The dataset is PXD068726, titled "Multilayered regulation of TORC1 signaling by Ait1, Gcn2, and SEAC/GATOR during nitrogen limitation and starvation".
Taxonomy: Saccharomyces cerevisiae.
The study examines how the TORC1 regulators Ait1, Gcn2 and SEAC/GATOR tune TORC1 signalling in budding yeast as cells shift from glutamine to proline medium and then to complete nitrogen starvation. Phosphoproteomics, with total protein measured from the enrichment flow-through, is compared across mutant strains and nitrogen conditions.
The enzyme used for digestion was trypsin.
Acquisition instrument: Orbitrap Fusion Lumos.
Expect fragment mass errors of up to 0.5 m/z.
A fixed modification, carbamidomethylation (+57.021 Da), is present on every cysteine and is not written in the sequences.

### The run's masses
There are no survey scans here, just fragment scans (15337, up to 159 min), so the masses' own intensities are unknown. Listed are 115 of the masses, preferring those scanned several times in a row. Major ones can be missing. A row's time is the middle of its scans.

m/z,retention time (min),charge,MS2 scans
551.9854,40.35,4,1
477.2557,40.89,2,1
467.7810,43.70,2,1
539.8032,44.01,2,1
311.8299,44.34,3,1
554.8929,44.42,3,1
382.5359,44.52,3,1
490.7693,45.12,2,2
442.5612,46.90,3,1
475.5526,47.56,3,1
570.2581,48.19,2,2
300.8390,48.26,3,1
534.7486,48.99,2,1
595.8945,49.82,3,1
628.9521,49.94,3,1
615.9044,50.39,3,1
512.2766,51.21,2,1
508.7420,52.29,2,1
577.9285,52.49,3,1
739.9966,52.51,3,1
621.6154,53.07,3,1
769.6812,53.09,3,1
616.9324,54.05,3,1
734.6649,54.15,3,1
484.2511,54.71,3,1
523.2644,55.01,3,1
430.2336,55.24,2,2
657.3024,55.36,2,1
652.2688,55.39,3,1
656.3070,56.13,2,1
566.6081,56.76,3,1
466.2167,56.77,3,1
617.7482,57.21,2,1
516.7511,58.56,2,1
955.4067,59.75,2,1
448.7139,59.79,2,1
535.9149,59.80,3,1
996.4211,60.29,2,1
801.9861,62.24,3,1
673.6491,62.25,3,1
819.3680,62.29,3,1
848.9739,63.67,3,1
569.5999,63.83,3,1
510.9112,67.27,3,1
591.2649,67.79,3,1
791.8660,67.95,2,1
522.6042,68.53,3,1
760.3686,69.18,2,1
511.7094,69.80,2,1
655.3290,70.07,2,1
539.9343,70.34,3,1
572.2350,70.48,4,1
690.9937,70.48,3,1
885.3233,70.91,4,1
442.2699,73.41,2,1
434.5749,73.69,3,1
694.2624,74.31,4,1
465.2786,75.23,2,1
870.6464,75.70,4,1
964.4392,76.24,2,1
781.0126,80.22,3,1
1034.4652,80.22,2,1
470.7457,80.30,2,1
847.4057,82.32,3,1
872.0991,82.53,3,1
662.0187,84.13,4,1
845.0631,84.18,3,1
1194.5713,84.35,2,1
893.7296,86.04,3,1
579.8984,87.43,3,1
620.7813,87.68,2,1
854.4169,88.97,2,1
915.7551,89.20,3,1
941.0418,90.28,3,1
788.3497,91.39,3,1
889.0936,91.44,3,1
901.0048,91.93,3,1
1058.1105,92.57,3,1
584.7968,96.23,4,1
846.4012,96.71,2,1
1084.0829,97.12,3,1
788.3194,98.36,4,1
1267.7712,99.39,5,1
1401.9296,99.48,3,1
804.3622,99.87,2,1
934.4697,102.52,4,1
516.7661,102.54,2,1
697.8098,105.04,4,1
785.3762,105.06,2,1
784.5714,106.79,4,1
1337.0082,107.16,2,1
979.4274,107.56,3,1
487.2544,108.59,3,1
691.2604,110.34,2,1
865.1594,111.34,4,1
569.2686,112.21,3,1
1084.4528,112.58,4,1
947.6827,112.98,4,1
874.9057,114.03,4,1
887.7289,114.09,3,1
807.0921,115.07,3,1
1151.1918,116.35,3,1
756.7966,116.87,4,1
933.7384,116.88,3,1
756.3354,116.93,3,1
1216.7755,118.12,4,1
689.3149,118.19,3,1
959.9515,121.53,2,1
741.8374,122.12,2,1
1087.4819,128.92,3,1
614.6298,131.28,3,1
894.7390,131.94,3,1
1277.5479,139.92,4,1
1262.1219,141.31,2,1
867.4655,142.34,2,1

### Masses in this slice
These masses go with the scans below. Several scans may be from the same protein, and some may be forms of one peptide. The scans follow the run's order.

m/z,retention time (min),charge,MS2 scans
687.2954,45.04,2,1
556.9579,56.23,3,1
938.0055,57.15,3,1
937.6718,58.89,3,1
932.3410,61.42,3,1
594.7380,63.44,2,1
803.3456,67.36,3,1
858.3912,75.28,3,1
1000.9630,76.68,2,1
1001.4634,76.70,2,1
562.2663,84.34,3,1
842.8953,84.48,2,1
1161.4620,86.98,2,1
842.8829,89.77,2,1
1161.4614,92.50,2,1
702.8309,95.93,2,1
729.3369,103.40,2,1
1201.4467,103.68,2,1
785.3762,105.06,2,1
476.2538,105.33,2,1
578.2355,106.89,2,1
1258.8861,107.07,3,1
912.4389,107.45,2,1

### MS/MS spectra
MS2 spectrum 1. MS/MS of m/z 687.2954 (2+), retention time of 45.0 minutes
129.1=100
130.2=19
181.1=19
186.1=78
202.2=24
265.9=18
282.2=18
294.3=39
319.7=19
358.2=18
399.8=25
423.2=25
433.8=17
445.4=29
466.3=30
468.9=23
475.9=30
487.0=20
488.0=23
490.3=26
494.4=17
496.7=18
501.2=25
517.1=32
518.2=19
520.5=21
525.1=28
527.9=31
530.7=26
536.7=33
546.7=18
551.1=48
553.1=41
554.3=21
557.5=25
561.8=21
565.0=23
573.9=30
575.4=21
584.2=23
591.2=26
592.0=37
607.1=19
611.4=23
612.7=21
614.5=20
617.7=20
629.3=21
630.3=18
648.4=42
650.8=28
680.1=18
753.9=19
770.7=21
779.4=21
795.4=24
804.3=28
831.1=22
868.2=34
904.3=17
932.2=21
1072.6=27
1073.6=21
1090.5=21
Marked peaks:
294.3 → y2+
423.2 → y3+
551.1 → y4+
648.4 → y5+
186.1 → b2+
358.2 → b4+
129.1 → y1-H2O+
804.3 → y7-H3PO4+
1090.5 → y10-H3PO4+
Assignment: GKDGNSS(ph)PQEFK
Reliability: moderate
Other possibilities: GKDGNS(ph)SPQEFK (very low)

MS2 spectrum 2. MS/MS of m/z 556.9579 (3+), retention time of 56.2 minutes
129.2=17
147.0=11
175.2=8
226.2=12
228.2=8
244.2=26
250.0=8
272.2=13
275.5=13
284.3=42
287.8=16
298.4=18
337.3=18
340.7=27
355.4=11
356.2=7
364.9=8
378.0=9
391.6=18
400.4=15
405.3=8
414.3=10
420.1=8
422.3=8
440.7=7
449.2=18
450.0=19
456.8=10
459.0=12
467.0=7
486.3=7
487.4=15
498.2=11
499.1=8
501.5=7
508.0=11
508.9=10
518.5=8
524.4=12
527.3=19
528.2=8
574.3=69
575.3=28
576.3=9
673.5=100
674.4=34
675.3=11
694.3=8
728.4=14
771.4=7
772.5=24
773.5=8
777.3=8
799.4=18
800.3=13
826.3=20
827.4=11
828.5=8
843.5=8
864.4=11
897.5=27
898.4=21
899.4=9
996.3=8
Marked peaks:
175.2 → y1+
272.2 → y2+
400.4 → y3+
487.4 → y4+
574.3 → y5+
287.8 → y5++
673.5 → y6+
337.3 → y6++
772.5 → y7+
843.5 → y8+
422.3 → y8++
244.2 → b2+
826.3 → b7+
897.5 → b8+
449.2 → b8++
226.2 → b2-H2O+
414.3 → b4-H3PO4+
527.3 → b5-H3PO4+
694.3 → b6-H2O+
728.4 → b7-H3PO4+
364.9 → b7-H3PO4++
799.4 → b8-H3PO4+
450.0 → b9-H3PO4++
129.2 → a1+
524.4 → precursor-H3PO4+++
528.2 → b5-H3PO4+ 13C
575.3 → y5+ 13C
674.4 → y6+ 13C
773.5 → y7+ 13C
827.4 → b7+ 13C
Assignment: RSTS(ph)ISNAVVSSKPR
Reliability: very low
Other possibilities: RS(ph)TSISNAVVSSKPR (very low); RST(ph)SISNAVVSSKPR (very low); RSTSIS(ph)NAVVSSKPR (very low)

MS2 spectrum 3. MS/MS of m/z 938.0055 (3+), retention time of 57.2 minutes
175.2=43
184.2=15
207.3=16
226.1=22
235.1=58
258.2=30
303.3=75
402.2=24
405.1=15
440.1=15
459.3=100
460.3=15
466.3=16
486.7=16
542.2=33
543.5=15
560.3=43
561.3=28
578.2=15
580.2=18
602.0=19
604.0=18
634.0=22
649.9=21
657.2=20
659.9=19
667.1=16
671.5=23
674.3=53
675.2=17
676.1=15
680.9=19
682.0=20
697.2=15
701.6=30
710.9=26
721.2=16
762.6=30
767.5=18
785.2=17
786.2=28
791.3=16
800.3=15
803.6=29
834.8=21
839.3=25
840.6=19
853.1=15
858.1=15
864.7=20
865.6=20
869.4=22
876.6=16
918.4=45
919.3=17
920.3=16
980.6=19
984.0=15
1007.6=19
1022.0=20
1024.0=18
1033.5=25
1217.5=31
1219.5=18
Marked peaks:
175.2 → y1+
303.3 → y2+
459.3 → y4+
560.3 → y5+
674.3 → y6+
803.6 → y7+
918.4 → y8+
1033.5 → y9+
235.1 → b2+
466.3 → b4+
580.2 → b5+
1217.5 → y11-H3PO4+
1024.0 → y18-H3PO4++
402.2 → y3+ or y7++
667.1 → b6+ or y12-H3PO4++
460.3 → y4+ 13C
675.2 → y6+ 13C
919.3 → y8+ 13C
Assignment: M(ox)SACNSNENNENDDS(ph)DDENTGVQR selected as M+1
Reliability: high

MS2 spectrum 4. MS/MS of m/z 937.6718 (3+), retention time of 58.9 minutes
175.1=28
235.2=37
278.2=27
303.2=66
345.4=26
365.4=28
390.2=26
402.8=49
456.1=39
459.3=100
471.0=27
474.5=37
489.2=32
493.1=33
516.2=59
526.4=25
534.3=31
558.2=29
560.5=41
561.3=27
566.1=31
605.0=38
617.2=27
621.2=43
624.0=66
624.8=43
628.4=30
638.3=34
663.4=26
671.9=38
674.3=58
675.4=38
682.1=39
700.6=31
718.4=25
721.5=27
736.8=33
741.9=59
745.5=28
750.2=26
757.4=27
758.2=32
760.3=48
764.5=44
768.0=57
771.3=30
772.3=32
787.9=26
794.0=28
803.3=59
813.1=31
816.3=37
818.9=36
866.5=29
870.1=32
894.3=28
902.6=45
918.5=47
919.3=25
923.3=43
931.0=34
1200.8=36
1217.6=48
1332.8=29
Marked peaks:
175.1 → y1+
303.2 → y2+
459.3 → y4+
560.5 → y5+
674.3 → y6+
803.3 → y7+
918.5 → y8+
894.3 → y15++
1332.8 → y23++
235.2 → b2+
1217.6 → y11-H3PO4+
902.6 → y16-H3PO4++
278.2 → a3+
Assignment: M(ox)SACNSNENNENDDS(ph)DDENTGVQR
Reliability: high
Other possibilities: M(ox)SACNS(ph)NENNENDDSDDENTGVQR (very low)

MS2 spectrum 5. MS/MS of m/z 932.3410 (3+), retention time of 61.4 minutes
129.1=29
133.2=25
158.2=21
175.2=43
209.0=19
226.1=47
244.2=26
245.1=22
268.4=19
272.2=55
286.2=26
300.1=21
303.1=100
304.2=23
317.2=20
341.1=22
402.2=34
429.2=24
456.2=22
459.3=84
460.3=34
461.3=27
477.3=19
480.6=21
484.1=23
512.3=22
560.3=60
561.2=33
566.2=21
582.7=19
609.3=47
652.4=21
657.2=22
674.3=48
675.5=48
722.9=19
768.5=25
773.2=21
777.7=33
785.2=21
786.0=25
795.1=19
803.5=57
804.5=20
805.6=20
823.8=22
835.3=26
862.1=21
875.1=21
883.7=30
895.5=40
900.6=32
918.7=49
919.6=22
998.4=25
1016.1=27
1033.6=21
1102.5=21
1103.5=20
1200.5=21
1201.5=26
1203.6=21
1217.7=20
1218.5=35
Against scan 4, the neutral mass is about 15.99 Da lighter. The peaks in common include scan 4's y1+, y2+, y4+, y5+, y6+, y7+ and y8+.
Marked peaks:
175.2 → y1+
303.1 → y2+
402.2 → y3+
459.3 → y4+
560.3 → y5+
674.3 → y6+
803.5 → y7+
918.7 → y8+
1033.6 → y9+
1200.5 → y10+
773.2 → y13++
1016.1 → y17++
158.2 → y1-NH3+
286.2 → y2-NH3+
1102.5 → y10-H3PO4+
609.3 → y11-H3PO4++
272.2 → b3-H2O+
460.3 → y4+ 13C
804.5 → y7+ 13C
919.6 → y8+ 13C
Assignment: MSACNSNENNENDDS(ph)DDENTGVQR
Reliability: high
Other possibilities: MS(ph)ACNSNENNENDDSDDENTGVQR (very low); MSACNS(ph)NENNENDDSDDENTGVQR (very low)

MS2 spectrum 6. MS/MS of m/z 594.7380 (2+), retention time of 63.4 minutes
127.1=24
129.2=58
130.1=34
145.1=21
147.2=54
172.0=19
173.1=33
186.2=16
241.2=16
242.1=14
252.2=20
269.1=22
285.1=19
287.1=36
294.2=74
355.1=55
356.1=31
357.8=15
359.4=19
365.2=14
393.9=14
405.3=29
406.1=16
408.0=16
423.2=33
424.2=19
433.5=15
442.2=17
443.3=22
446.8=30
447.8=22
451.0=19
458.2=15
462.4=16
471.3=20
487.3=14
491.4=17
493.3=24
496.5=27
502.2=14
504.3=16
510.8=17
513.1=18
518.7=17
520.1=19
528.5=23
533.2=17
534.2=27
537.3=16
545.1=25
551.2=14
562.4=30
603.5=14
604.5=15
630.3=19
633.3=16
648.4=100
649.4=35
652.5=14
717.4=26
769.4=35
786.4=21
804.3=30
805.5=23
Marked peaks:
147.2 → y1+
294.2 → y2+
423.2 → y3+
551.2 → y4+
648.4 → y5+
537.3 → y9++
173.1 → b2+
287.1 → b3+
129.2 → y1-H2O+
405.3 → y3-H2O+
630.3 → y5-H2O+
717.4 → y6-H3PO4+
804.3 → y7-H3PO4+
269.1 → b3-H2O+
145.1 → a2+
649.4 → y5+ 13C
Assignment: DGNSS(ph)PQEFK
Reliability: moderate
Other possibilities: DGNS(ph)SPQEFK (very low)

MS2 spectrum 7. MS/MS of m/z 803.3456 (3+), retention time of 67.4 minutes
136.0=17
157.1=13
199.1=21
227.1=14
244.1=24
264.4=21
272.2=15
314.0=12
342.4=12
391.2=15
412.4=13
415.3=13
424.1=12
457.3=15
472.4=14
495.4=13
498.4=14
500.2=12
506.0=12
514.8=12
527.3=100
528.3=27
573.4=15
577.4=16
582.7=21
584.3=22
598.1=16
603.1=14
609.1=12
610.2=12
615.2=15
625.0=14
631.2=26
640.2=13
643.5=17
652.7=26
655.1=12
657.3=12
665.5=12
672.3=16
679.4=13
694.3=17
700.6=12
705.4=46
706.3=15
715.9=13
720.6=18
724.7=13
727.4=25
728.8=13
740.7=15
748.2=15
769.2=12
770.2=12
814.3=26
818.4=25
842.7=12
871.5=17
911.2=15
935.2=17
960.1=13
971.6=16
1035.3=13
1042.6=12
Marked peaks:
272.2 → y2+
527.3 → y5+
640.2 → y6+
727.4 → y7+
814.3 → y8+
1042.6 → y10+
740.7 → b14++
157.1 → y1-H2O+
314.0 → b3-H3PO4+
528.3 → y5+ 13C
Assignment: S(ph)DESAHTSSSPEANNSSLPASPR
Reliability: low
Other possibilities: SDESAHTSSS(ph)PEANNSSLPASPR (very low); SDES(ph)AHTSSSPEANNSSLPASPR (very low); SDESAHTSS(ph)SPEANNSSLPASPR (very low)

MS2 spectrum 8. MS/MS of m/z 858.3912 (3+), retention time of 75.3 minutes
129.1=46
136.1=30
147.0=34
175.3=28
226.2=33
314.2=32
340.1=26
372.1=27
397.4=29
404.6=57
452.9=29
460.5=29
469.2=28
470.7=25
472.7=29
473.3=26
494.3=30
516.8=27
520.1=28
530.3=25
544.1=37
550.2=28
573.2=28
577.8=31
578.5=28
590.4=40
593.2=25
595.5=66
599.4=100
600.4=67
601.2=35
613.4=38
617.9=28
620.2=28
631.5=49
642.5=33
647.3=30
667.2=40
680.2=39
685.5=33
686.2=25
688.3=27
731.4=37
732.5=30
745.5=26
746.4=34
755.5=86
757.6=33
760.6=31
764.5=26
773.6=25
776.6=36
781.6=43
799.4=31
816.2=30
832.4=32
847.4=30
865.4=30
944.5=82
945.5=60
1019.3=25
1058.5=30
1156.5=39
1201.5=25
Marked peaks:
147.0 → y1+
397.4 → y3+
631.5 → y5+
746.4 → y6+
847.4 → y7+
944.5 → y8+
472.7 → y8++
1058.5 → y9+
530.3 → y9++
136.1 → b2++
599.4 → b5+
469.2 → b4-NH3+
578.5 → b11-H3PO4++
129.1 → a1+ or y1-H2O+
945.5 → y8+ 13C
Assignment: RNQSLSS(ph)PSESSSSNPTDFSHIK selected as M+1
Reliability: low
Other possibilities: RNQSLSSPS(ph)ESSSSNPTDFSHIK selected as M+1 (very low); RNQSLSSPSES(ph)SSSNPTDFSHIK selected as M+1 (very low); RNQSLSSPSESSS(ph)SNPTDFSHIK selected as M+1 (very low)

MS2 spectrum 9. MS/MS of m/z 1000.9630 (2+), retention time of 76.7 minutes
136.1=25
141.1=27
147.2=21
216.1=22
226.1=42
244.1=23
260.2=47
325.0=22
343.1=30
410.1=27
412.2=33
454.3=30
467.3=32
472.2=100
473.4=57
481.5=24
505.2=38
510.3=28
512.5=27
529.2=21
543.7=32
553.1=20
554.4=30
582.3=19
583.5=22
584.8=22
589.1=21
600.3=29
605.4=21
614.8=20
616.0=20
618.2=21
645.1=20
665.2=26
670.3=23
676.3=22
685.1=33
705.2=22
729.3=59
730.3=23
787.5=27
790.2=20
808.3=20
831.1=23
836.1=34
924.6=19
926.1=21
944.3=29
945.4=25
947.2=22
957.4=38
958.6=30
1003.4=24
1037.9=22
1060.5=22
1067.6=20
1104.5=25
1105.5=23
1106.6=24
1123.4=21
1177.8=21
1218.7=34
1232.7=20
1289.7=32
Marked peaks:
147.2 → y1+
260.2 → y2+
472.2 → y4+
600.3 → y5+
729.3 → y6+
944.3 → y8+
1104.5 → y9+
645.1 → y11++
957.4 → y17++
454.3 → y4-H2O+
582.3 → y5-H2O+
244.1 → b3-H2O+
343.1 → b4-H2O+
685.1 → a7+
730.3 → y6+ 13C
Assignment: SSSVS(ph)NAALCNTEKPDLK
Reliability: very low
Other possibilities: S(ph)SSVSNAALCNTEKPDLK (very low); SSS(ph)VSNAALCNTEKPDLK (very low); SS(ph)SVSNAALCNTEKPDLK (very low)

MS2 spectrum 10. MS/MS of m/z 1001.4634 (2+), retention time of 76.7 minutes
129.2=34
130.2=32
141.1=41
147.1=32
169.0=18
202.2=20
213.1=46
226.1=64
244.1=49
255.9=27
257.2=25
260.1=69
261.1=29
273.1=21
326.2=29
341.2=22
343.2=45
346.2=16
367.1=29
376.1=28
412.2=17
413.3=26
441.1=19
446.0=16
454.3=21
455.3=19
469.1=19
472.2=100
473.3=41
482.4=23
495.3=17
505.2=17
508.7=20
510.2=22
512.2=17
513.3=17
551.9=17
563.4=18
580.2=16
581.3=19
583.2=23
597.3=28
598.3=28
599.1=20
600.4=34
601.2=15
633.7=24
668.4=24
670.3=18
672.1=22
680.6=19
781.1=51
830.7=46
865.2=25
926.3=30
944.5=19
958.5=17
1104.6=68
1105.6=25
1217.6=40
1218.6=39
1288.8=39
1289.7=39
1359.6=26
Marked peaks:
260.1 → y2+
472.2 → y4+
600.4 → y5+
944.5 → y8+
1104.6 → y9+
1217.6 → y10+
1288.8 → y11+
1359.6 → y12+
680.6 → y12++
781.1 → y14++
441.1 → b4+
129.2 → y1-H2O+
454.3 → y4-H2O+
865.2 → y16-H3PO4++
244.1 → b3-H3PO4+
343.2 → b4-H3PO4+
510.2 → b5-H2O+
413.3 → a4+
147.1 → y1+ or a2+
830.7 → y15++ or y7+
473.3 → y4+ 13C
601.2 → y5+ 13C
1105.6 → y9+ 13C
1289.7 → y11+ 13C
Assignment: SSS(ph)VSNAALCNTEKPDLK selected as M+1
Reliability: low
Other possibilities: SS(ph)SVSNAALCNTEKPDLK selected as M+1 (very low); S(ph)SSVSNAALCNTEKPDLK selected as M+1 (very low)

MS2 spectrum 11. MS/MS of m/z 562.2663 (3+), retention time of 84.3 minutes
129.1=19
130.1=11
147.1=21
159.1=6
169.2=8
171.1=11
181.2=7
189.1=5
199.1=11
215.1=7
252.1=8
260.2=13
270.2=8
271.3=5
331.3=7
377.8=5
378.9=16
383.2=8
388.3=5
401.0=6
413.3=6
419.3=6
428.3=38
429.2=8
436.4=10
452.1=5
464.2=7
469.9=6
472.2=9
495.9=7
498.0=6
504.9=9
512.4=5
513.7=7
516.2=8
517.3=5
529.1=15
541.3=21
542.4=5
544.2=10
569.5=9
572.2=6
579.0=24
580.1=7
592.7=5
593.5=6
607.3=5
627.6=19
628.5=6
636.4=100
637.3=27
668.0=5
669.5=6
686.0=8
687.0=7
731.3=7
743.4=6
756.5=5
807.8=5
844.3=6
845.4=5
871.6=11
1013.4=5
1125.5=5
Marked peaks:
147.1 → y1+
260.2 → y2+
331.3 → y3+
428.3 → y4+
541.3 → y5+
669.5 → y6+
756.5 → y7+
378.9 → y7++
871.6 → y8+
436.4 → y8++
544.2 → y10++
627.6 → y11++
129.1 → y1-H2O+
579.0 → y11-H3PO4++
636.4 → y12-H3PO4++
199.1 → b2-H2O+
189.1 → a2+
429.2 → y4+ 13C
542.4 → y5+ 13C
Assignment: ESVDS(ph)SEDSKLPALK
Reliability: high
Other possibilities: ESVDSS(ph)EDSKLPALK (very low)

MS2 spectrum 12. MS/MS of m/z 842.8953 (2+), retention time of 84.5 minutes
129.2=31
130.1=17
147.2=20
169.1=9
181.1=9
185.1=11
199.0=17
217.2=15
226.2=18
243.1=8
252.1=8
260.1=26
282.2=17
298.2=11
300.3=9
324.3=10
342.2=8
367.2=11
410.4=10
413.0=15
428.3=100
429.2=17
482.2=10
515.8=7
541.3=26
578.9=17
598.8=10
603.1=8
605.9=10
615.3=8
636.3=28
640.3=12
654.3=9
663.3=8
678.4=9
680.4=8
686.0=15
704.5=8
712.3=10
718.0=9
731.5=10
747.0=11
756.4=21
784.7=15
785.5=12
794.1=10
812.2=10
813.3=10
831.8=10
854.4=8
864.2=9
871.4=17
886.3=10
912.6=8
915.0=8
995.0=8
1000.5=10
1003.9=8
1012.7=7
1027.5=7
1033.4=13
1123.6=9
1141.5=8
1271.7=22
The same neutral mass as scan 11, at another charge and at about the same time. Shared peaks include that scan's y1+, y2+, y4+, y5+, y7+ and y8+.
Marked peaks:
147.2 → y1+
260.1 → y2+
428.3 → y4+
541.3 → y5+
756.4 → y7+
871.4 → y8+
1000.5 → y9+
217.2 → b2+
129.2 → y1-H2O+
243.1 → y2-NH3+
854.4 → y8-NH3+
578.9 → y11-H3PO4++
1271.7 → y12-H3PO4+
199.0 → b2-H2O+
298.2 → b3-H2O+
794.1 → precursor-H3PO4++
429.2 → y4+ 13C
Assignment: ESVDS(ph)SEDSKLPALK
Reliability: low
Other possibilities: ESVDSS(ph)EDSKLPALK (low)

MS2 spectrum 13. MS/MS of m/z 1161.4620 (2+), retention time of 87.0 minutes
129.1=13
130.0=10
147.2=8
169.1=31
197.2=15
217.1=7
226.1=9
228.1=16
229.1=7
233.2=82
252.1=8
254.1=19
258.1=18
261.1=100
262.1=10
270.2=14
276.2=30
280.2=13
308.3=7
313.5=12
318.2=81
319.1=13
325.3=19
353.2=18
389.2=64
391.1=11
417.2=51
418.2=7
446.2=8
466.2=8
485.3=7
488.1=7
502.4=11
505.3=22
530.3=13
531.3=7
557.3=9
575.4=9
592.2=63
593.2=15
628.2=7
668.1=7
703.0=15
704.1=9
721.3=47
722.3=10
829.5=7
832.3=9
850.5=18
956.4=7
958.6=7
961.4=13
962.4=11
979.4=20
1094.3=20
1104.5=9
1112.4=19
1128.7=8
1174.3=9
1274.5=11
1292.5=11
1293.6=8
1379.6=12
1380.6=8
Marked peaks:
147.2 → y1+
276.2 → y2+
391.1 → y3+
505.3 → y4+
592.2 → y5+
721.3 → y6+
850.5 → y7+
979.4 → y8+
1094.3 → y9+
261.1 → b2+
318.2 → b3+
417.2 → b4+
530.3 → b5+
129.1 → y1-H2O+
258.1 → y2-H2O+
488.1 → y4-NH3+
832.3 → y7-H2O+
961.4 → y8-H2O+
1292.5 → y11-H3PO4+
1379.6 → y12-H3PO4+
233.2 → a2+
389.2 → a4+
1112.4 → precursor-H3PO4++
418.2 → b4+ 13C
593.2 → y5+ 13C
722.3 → y6+ 13C
1293.6 → y11-H3PO4+ 13C
1380.6 → y12-H3PO4+ 13C
Assignment: M(ox)IGVLNNSSES(ph)DEEESNDEK
Reliability: low
Other possibilities: M(ox)IGVLNNSS(ph)ESDEEESNDEK (very low); M(ox)IGVLNNS(ph)SESDEEESNDEK (very low)

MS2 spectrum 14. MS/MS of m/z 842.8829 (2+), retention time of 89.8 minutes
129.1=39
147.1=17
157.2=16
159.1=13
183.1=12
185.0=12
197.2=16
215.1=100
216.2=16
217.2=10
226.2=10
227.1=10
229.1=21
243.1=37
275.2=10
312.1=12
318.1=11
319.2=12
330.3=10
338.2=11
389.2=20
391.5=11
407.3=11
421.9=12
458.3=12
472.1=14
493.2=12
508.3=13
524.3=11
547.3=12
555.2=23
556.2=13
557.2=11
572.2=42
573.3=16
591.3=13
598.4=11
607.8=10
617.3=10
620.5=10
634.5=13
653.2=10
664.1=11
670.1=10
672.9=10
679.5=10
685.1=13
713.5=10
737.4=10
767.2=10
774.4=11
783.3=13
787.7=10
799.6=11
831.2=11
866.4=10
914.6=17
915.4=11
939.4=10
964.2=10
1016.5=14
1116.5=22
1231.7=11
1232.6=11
Marked peaks:
147.1 → y1+
318.1 → y3+
389.2 → y4+
556.2 → y5+
670.1 → y6+
783.3 → y7+
607.8 → y11++
243.1 → b2+
572.2 → b5+
129.1 → y1-H2O+
458.3 → y5-H3PO4+
653.2 → y6-NH3+
1116.5 → y11-H3PO4+
338.2 → b3-H2O+
215.1 → a2+
573.3 → b5+ 13C
Assignment: EILDTTDNINS(ph)AGNK
Reliability: very high

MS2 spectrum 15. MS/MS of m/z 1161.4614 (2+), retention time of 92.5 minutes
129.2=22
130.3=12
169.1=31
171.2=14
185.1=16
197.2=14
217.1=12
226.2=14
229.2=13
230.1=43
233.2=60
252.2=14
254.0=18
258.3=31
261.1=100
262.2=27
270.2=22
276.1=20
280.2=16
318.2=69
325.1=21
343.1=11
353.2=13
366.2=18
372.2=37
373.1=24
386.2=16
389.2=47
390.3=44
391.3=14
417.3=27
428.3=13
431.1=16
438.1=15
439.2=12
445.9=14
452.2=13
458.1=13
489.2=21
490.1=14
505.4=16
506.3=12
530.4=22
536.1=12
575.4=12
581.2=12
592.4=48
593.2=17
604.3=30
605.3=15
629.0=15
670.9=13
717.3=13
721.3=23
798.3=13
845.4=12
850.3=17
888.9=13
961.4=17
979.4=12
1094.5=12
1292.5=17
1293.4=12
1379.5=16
Marked peaks:
276.1 → y2+
505.4 → y4+
592.4 → y5+
721.3 → y6+
850.3 → y7+
979.4 → y8+
1094.5 → y9+
261.1 → b2+
318.2 → b3+
417.3 → b4+
530.4 → b5+
845.4 → b8+
129.2 → y1-H2O+
961.4 → y8-H2O+
1292.5 → y11-H3PO4+
1379.5 → y12-H3PO4+
233.2 → a2+
389.2 → a4+
593.2 → y5+ 13C
1293.4 → y11-H3PO4+ 13C
Assignment: M(ox)IGVLNNSSES(ph)DEEESNDEK
Reliability: low
Other possibilities: M(ox)IGVLNNSS(ph)ESDEEESNDEK (low)

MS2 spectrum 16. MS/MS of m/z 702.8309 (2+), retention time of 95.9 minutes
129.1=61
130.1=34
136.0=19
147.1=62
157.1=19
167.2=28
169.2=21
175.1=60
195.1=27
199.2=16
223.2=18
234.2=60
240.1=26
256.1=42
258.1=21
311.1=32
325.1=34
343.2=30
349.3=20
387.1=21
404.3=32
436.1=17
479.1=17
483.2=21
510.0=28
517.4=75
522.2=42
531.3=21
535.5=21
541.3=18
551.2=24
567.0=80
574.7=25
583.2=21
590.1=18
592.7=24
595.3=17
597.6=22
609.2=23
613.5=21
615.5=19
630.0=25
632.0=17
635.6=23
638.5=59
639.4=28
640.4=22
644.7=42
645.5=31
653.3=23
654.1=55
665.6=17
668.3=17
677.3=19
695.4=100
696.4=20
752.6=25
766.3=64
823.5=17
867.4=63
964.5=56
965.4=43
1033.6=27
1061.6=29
Marked peaks:
234.2 → y2+
404.3 → y4+
551.2 → y5+
638.5 → y6+
695.4 → y7+
766.3 → y8+
867.4 → y9+
964.5 → y10+
175.1 → b2+
129.1 → y1-H2O+
677.3 → y7-H2O+
1033.6 → y11-H3PO4+
517.4 → y11-H3PO4++
157.1 → b2-H2O+
256.1 → b3-H2O+
343.2 → b4-H3PO4+
541.3 → b6-H3PO4+
147.1 → y1+ or a2+
654.1 → precursor-H3PO4++
696.4 → y7+ 13C
965.4 → y10+ 13C
Assignment: SSVS(ph)PTAGSFGLSK
Reliability: very high

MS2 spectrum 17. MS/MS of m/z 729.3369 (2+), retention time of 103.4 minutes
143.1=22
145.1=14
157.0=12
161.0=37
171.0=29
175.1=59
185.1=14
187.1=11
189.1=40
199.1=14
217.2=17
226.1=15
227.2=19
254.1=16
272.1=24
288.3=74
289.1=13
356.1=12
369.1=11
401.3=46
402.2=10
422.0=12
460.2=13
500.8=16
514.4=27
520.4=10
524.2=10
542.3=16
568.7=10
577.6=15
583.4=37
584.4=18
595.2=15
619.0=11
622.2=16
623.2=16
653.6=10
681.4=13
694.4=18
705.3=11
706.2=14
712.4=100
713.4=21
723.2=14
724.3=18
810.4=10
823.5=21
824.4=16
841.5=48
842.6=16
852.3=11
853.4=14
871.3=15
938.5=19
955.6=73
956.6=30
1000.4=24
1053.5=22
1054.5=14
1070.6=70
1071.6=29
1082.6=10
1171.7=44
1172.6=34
Marked peaks:
175.1 → y1+
288.3 → y2+
401.3 → y3+
514.4 → y4+
681.4 → y5+
810.4 → y6+
1053.5 → y8+
189.1 → b2+
157.0 → y1-H2O+
583.4 → y5-H3PO4+
712.4 → y6-H3PO4+
841.5 → y7-H3PO4+
955.6 → y8-H3PO4+
1070.6 → y9-H3PO4+
1171.7 → y10-H3PO4+
171.0 → b2-H2O+
272.1 → b3-H2O+
161.0 → a2+
402.2 → y3+ 13C
584.4 → y5-H3PO4+ 13C
713.4 → y6-H3PO4+ 13C
842.6 → y7-H3PO4+ 13C
956.6 → y8-H3PO4+ 13C
1054.5 → y8+ 13C
1071.6 → y9-H3PO4+ 13C
1172.6 → y10-H3PO4+ 13C
Assignment: STTDNEES(ph)LLLR
Reliability: very high

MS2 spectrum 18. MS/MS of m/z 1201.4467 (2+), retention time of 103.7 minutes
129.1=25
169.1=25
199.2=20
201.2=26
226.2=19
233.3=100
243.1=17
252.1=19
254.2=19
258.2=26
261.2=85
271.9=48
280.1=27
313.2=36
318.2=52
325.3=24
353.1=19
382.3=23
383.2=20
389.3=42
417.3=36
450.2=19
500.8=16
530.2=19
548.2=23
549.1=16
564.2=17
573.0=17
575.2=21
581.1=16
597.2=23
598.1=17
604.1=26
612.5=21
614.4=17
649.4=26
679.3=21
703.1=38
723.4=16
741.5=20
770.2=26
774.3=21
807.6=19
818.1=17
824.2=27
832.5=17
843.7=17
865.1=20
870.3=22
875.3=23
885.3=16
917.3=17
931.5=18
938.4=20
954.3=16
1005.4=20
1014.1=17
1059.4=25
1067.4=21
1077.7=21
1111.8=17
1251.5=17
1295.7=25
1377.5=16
Marked peaks:
1059.4 → y8+
261.2 → b2+
318.2 → b3+
417.3 → b4+
530.2 → b5+
129.1 → y1-H2O+
258.2 → y2-H2O+
703.1 → y6-H3PO4+
832.5 → y7-H3PO4+
243.1 → b2-H2O+
741.5 → b7-NH3+
233.3 → a2+
389.3 → a4+
Assignment: M(ox)IGVLNNSSES(ph)DEEES(ph)NDEK
Reliability: very low
Other possibilities: M(ox)IGVLNNSS(ph)ESDEEES(ph)NDEK (very low); M(ox)IGVLNNS(ph)SESDEEES(ph)NDEK (very low)

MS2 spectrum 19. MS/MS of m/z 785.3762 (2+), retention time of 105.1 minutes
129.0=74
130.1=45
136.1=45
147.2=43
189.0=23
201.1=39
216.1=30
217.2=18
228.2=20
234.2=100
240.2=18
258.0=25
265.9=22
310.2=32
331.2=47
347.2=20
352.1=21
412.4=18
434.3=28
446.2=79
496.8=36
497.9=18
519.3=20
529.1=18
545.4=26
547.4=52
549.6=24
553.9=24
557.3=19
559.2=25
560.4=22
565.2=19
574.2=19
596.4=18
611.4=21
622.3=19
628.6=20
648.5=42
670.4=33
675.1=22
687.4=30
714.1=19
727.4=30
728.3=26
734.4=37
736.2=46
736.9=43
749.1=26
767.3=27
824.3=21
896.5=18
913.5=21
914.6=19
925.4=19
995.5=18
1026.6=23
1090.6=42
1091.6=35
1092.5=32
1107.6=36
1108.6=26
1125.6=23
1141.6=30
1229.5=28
Marked peaks:
147.2 → y1+
234.2 → y2+
347.2 → y3+
434.3 → y4+
547.4 → y5+
648.5 → y6+
913.5 → y8+
1026.6 → y9+
1141.6 → y10+
628.6 → y11++
896.5 → y8-NH3+
331.2 → b3-H3PO4+
446.2 → b4-H3PO4+
559.2 → b5-H3PO4+
687.4 → b6-H3PO4+
767.3 → b6-H2O+
824.3 → b7-H3PO4+
925.4 → b8-H3PO4+
1125.6 → b10-H3PO4+
995.5 → a8+
736.2 → precursor-H3PO4++
Assignment: S(ph)FNDLQHTLSLSK
Reliability: very high

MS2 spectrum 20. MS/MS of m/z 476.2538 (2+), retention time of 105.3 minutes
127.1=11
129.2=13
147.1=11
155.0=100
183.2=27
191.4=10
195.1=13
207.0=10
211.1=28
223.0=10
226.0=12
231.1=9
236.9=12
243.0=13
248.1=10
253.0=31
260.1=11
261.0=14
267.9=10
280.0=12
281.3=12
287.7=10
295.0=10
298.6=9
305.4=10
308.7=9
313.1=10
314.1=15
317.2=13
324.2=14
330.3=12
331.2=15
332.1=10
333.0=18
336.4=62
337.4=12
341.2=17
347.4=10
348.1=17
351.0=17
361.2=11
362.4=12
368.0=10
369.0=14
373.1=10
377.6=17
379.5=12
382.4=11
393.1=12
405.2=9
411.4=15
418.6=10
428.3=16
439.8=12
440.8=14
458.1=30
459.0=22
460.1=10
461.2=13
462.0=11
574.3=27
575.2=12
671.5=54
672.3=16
Marked peaks:
147.1 → y1+
261.0 → y2+
348.1 → y3+
461.2 → y4+
574.3 → y5+
671.5 → y6+
336.4 → y6++
253.0 → a2+
575.2 → y5+ 13C
Assignment: S(ph)IPLLSNK
Reliability: very high

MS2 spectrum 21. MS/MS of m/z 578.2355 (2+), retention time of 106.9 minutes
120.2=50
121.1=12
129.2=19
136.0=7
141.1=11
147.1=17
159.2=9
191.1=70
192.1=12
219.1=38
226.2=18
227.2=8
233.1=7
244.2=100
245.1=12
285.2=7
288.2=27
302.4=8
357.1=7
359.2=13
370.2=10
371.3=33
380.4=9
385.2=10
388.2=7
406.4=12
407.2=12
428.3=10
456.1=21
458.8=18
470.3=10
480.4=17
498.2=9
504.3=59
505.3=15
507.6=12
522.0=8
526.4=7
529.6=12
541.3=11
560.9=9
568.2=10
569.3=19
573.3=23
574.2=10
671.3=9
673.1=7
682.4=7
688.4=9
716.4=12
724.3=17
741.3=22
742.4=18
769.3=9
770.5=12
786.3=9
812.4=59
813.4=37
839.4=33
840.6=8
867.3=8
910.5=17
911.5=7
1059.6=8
Marked peaks:
147.1 → y1+
244.2 → y2+
407.2 → y3+
504.3 → y4+
671.3 → y5+
219.1 → b2+
129.2 → y1-H2O+
226.2 → y2-H2O+
573.3 → y5-H3PO4+
839.4 → y7-H3PO4+
910.5 → y8-H3PO4+
288.2 → b3-H3PO4+
191.1 → a2+
569.3 → precursor-H2O++
136.0 → immonium Y
505.3 → y4+ 13C
574.2 → y5-H3PO4+ 13C
840.6 → y7-H3PO4+ 13C
Assignment: FAS(ph)VS(ph)PYPK
Reliability: very high

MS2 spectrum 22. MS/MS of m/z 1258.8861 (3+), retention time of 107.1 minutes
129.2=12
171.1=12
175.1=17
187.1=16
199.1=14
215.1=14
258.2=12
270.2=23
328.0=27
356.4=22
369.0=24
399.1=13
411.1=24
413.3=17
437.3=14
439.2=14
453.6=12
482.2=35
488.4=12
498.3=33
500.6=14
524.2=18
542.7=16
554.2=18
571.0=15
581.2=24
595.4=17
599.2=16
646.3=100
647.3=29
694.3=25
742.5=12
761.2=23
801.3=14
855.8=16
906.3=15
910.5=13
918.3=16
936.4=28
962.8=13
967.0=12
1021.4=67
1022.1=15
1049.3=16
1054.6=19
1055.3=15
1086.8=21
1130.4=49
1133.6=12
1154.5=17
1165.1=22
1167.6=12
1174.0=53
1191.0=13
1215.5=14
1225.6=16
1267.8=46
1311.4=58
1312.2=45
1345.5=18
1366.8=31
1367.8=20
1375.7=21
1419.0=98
Marked peaks:
175.1 → y1+
488.4 → y4+
646.3 → y6+
761.2 → y7+
1167.6 → y10+
1021.4 → y18++
1086.8 → y19++
1267.8 → y23++
1311.4 → y24++
1419.0 → y26++
171.1 → b2+
258.2 → b3+
1154.5 → b10+
498.3 → b5-H2O+
599.2 → b6-H3PO4+
1022.1 → b19-H2O++
1130.4 → y20++ or y30+++
647.3 → y6+ 13C
Assignment: VASEET(ph)LESQSSTSSMGIRPESSFNYEDASNQAR
Reliability: low
Other possibilities: VAS(ph)EETLESQSSTSSMGIRPESSFNYEDASNQAR (very low); VASEETLES(ph)QSSTSSMGIRPESSFNYEDASNQAR (very low)

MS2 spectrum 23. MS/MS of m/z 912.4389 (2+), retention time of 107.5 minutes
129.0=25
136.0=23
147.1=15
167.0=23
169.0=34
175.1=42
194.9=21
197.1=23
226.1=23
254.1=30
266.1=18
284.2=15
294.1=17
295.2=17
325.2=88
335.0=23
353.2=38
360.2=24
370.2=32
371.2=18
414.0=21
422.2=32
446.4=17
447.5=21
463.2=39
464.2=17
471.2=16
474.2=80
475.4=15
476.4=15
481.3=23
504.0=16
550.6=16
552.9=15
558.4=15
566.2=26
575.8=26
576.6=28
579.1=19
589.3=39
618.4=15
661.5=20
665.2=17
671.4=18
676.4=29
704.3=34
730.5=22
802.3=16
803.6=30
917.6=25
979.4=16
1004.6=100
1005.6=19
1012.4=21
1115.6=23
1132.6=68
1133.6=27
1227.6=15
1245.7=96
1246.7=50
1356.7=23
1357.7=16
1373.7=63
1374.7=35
Marked peaks:
175.1 → y1+
474.2 → y4+
589.3 → y5+
704.3 → y6+
803.6 → y7+
917.6 → y8+
1004.6 → y9+
1132.6 → y10+
1245.7 → y11+
1373.7 → y12+
579.1 → b5+
1115.6 → y10-NH3+
1227.6 → y11-H2O+
1356.7 → y12-NH3+
254.1 → b3-H3PO4+
353.2 → b4-H3PO4+
481.3 → b5-H3PO4+
802.3 → b7-H2O+
475.4 → y4+ 13C
1005.6 → y9+ 13C
1133.6 → y10+ 13C
1246.7 → y11+ 13C
1357.7 → y12-NH3+ 13C
1374.7 → y12+ 13C
Assignment: SS(ph)PVQLQSNVDDSVLR
Reliability: high
Other possibilities: S(ph)SPVQLQSNVDDSVLR (very low)

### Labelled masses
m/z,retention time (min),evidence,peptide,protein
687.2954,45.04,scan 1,GKDGNSS(ph)PQEFK (site uncertain),SSK1
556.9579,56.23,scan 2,RSTS(ph)ISNAVVSSKPR (site uncertain),GIP3
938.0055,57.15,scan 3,M(ox)SACNSNENNENDDS(ph)DDENTGVQR selected as M+1,PCL6
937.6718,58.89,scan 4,M(ox)SACNSNENNENDDS(ph)DDENTGVQR (site uncertain),PCL6
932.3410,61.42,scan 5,MSACNSNENNENDDS(ph)DDENTGVQR (site uncertain),PCL6
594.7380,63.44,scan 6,DGNSS(ph)PQEFK (site uncertain),SSK1
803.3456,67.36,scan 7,S(ph)DESAHTSSSPEANNSSLPASPR (site uncertain),VTC5
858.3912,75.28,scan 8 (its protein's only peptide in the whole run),RNQSLSS(ph)PSESSSSNPTDFSHIK selected as M+1 (site uncertain),HOF1 (rests on one peptide)
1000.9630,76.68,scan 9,SSSVS(ph)NAALCNTEKPDLK (site uncertain),GIP3
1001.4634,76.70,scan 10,SSS(ph)VSNAALCNTEKPDLK selected as M+1 (site uncertain),GIP3
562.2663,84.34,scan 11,ESVDS(ph)SEDSKLPALK (site uncertain),GIP3
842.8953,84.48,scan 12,ESVDS(ph)SEDSKLPALK (site uncertain),GIP3
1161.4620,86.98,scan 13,M(ox)IGVLNNSSES(ph)DEEESNDEK (site uncertain),RPN13
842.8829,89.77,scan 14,EILDTTDNINS(ph)AGNK,VTC5
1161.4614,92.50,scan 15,M(ox)IGVLNNSSES(ph)DEEESNDEK (site uncertain),RPN13
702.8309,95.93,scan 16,SSVS(ph)PTAGSFGLSK,SSK1
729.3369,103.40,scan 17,STTDNEES(ph)LLLR,VTC5
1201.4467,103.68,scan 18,M(ox)IGVLNNSSES(ph)DEEES(ph)NDEK (site uncertain),RPN13
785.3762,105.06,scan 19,S(ph)FNDLQHTLSLSK,VTC5
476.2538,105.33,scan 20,S(ph)IPLLSNK,VTC5
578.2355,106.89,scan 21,FAS(ph)VS(ph)PYPK,SSK1
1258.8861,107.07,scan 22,VASEET(ph)LESQSSTSSMGIRPESSFNYEDASNQAR (site uncertain),PCL6
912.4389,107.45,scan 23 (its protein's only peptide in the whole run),SS(ph)PVQLQSNVDDSVLR (site uncertain),HOF1 (rests on one peptide)

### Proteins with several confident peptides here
- Scans 1, 6, 16 and 21: 4 peptides of Osmolarity two-component system protein SSK1 (SSK1, Q07084). These scans cover residues 107-120, 191-199 and 345-356 of its 712 residues.
- Scans 2, 9, 10, 11 and 12: 3 peptides of GLC7-interacting protein 3 (GIP3, Q03016). These scans cover residues 64-81, 140-154 and 1024-1038 of its 1276 residues.
- Scans 3, 4, 5 and 22: 2 peptides of PHO85 cyclin-6 (PCL6, P40038). These scans cover residues 59-92 and 298-321 of its 420 residues.
- Scans 7, 14, 17, 19 and 20: 5 peptides of Vacuole transporter chaperone complex subunit 5 (VTC5, P38966). These scans cover residues 218-248, 306-320, 327-339 and 661-672 of its 869 residues.
- Scans 8 and 23: 2 peptides of Cytokinesis protein 2 (HOF1, Q05080). These scans cover residues 369-384 and 418-440 of its 669 residues.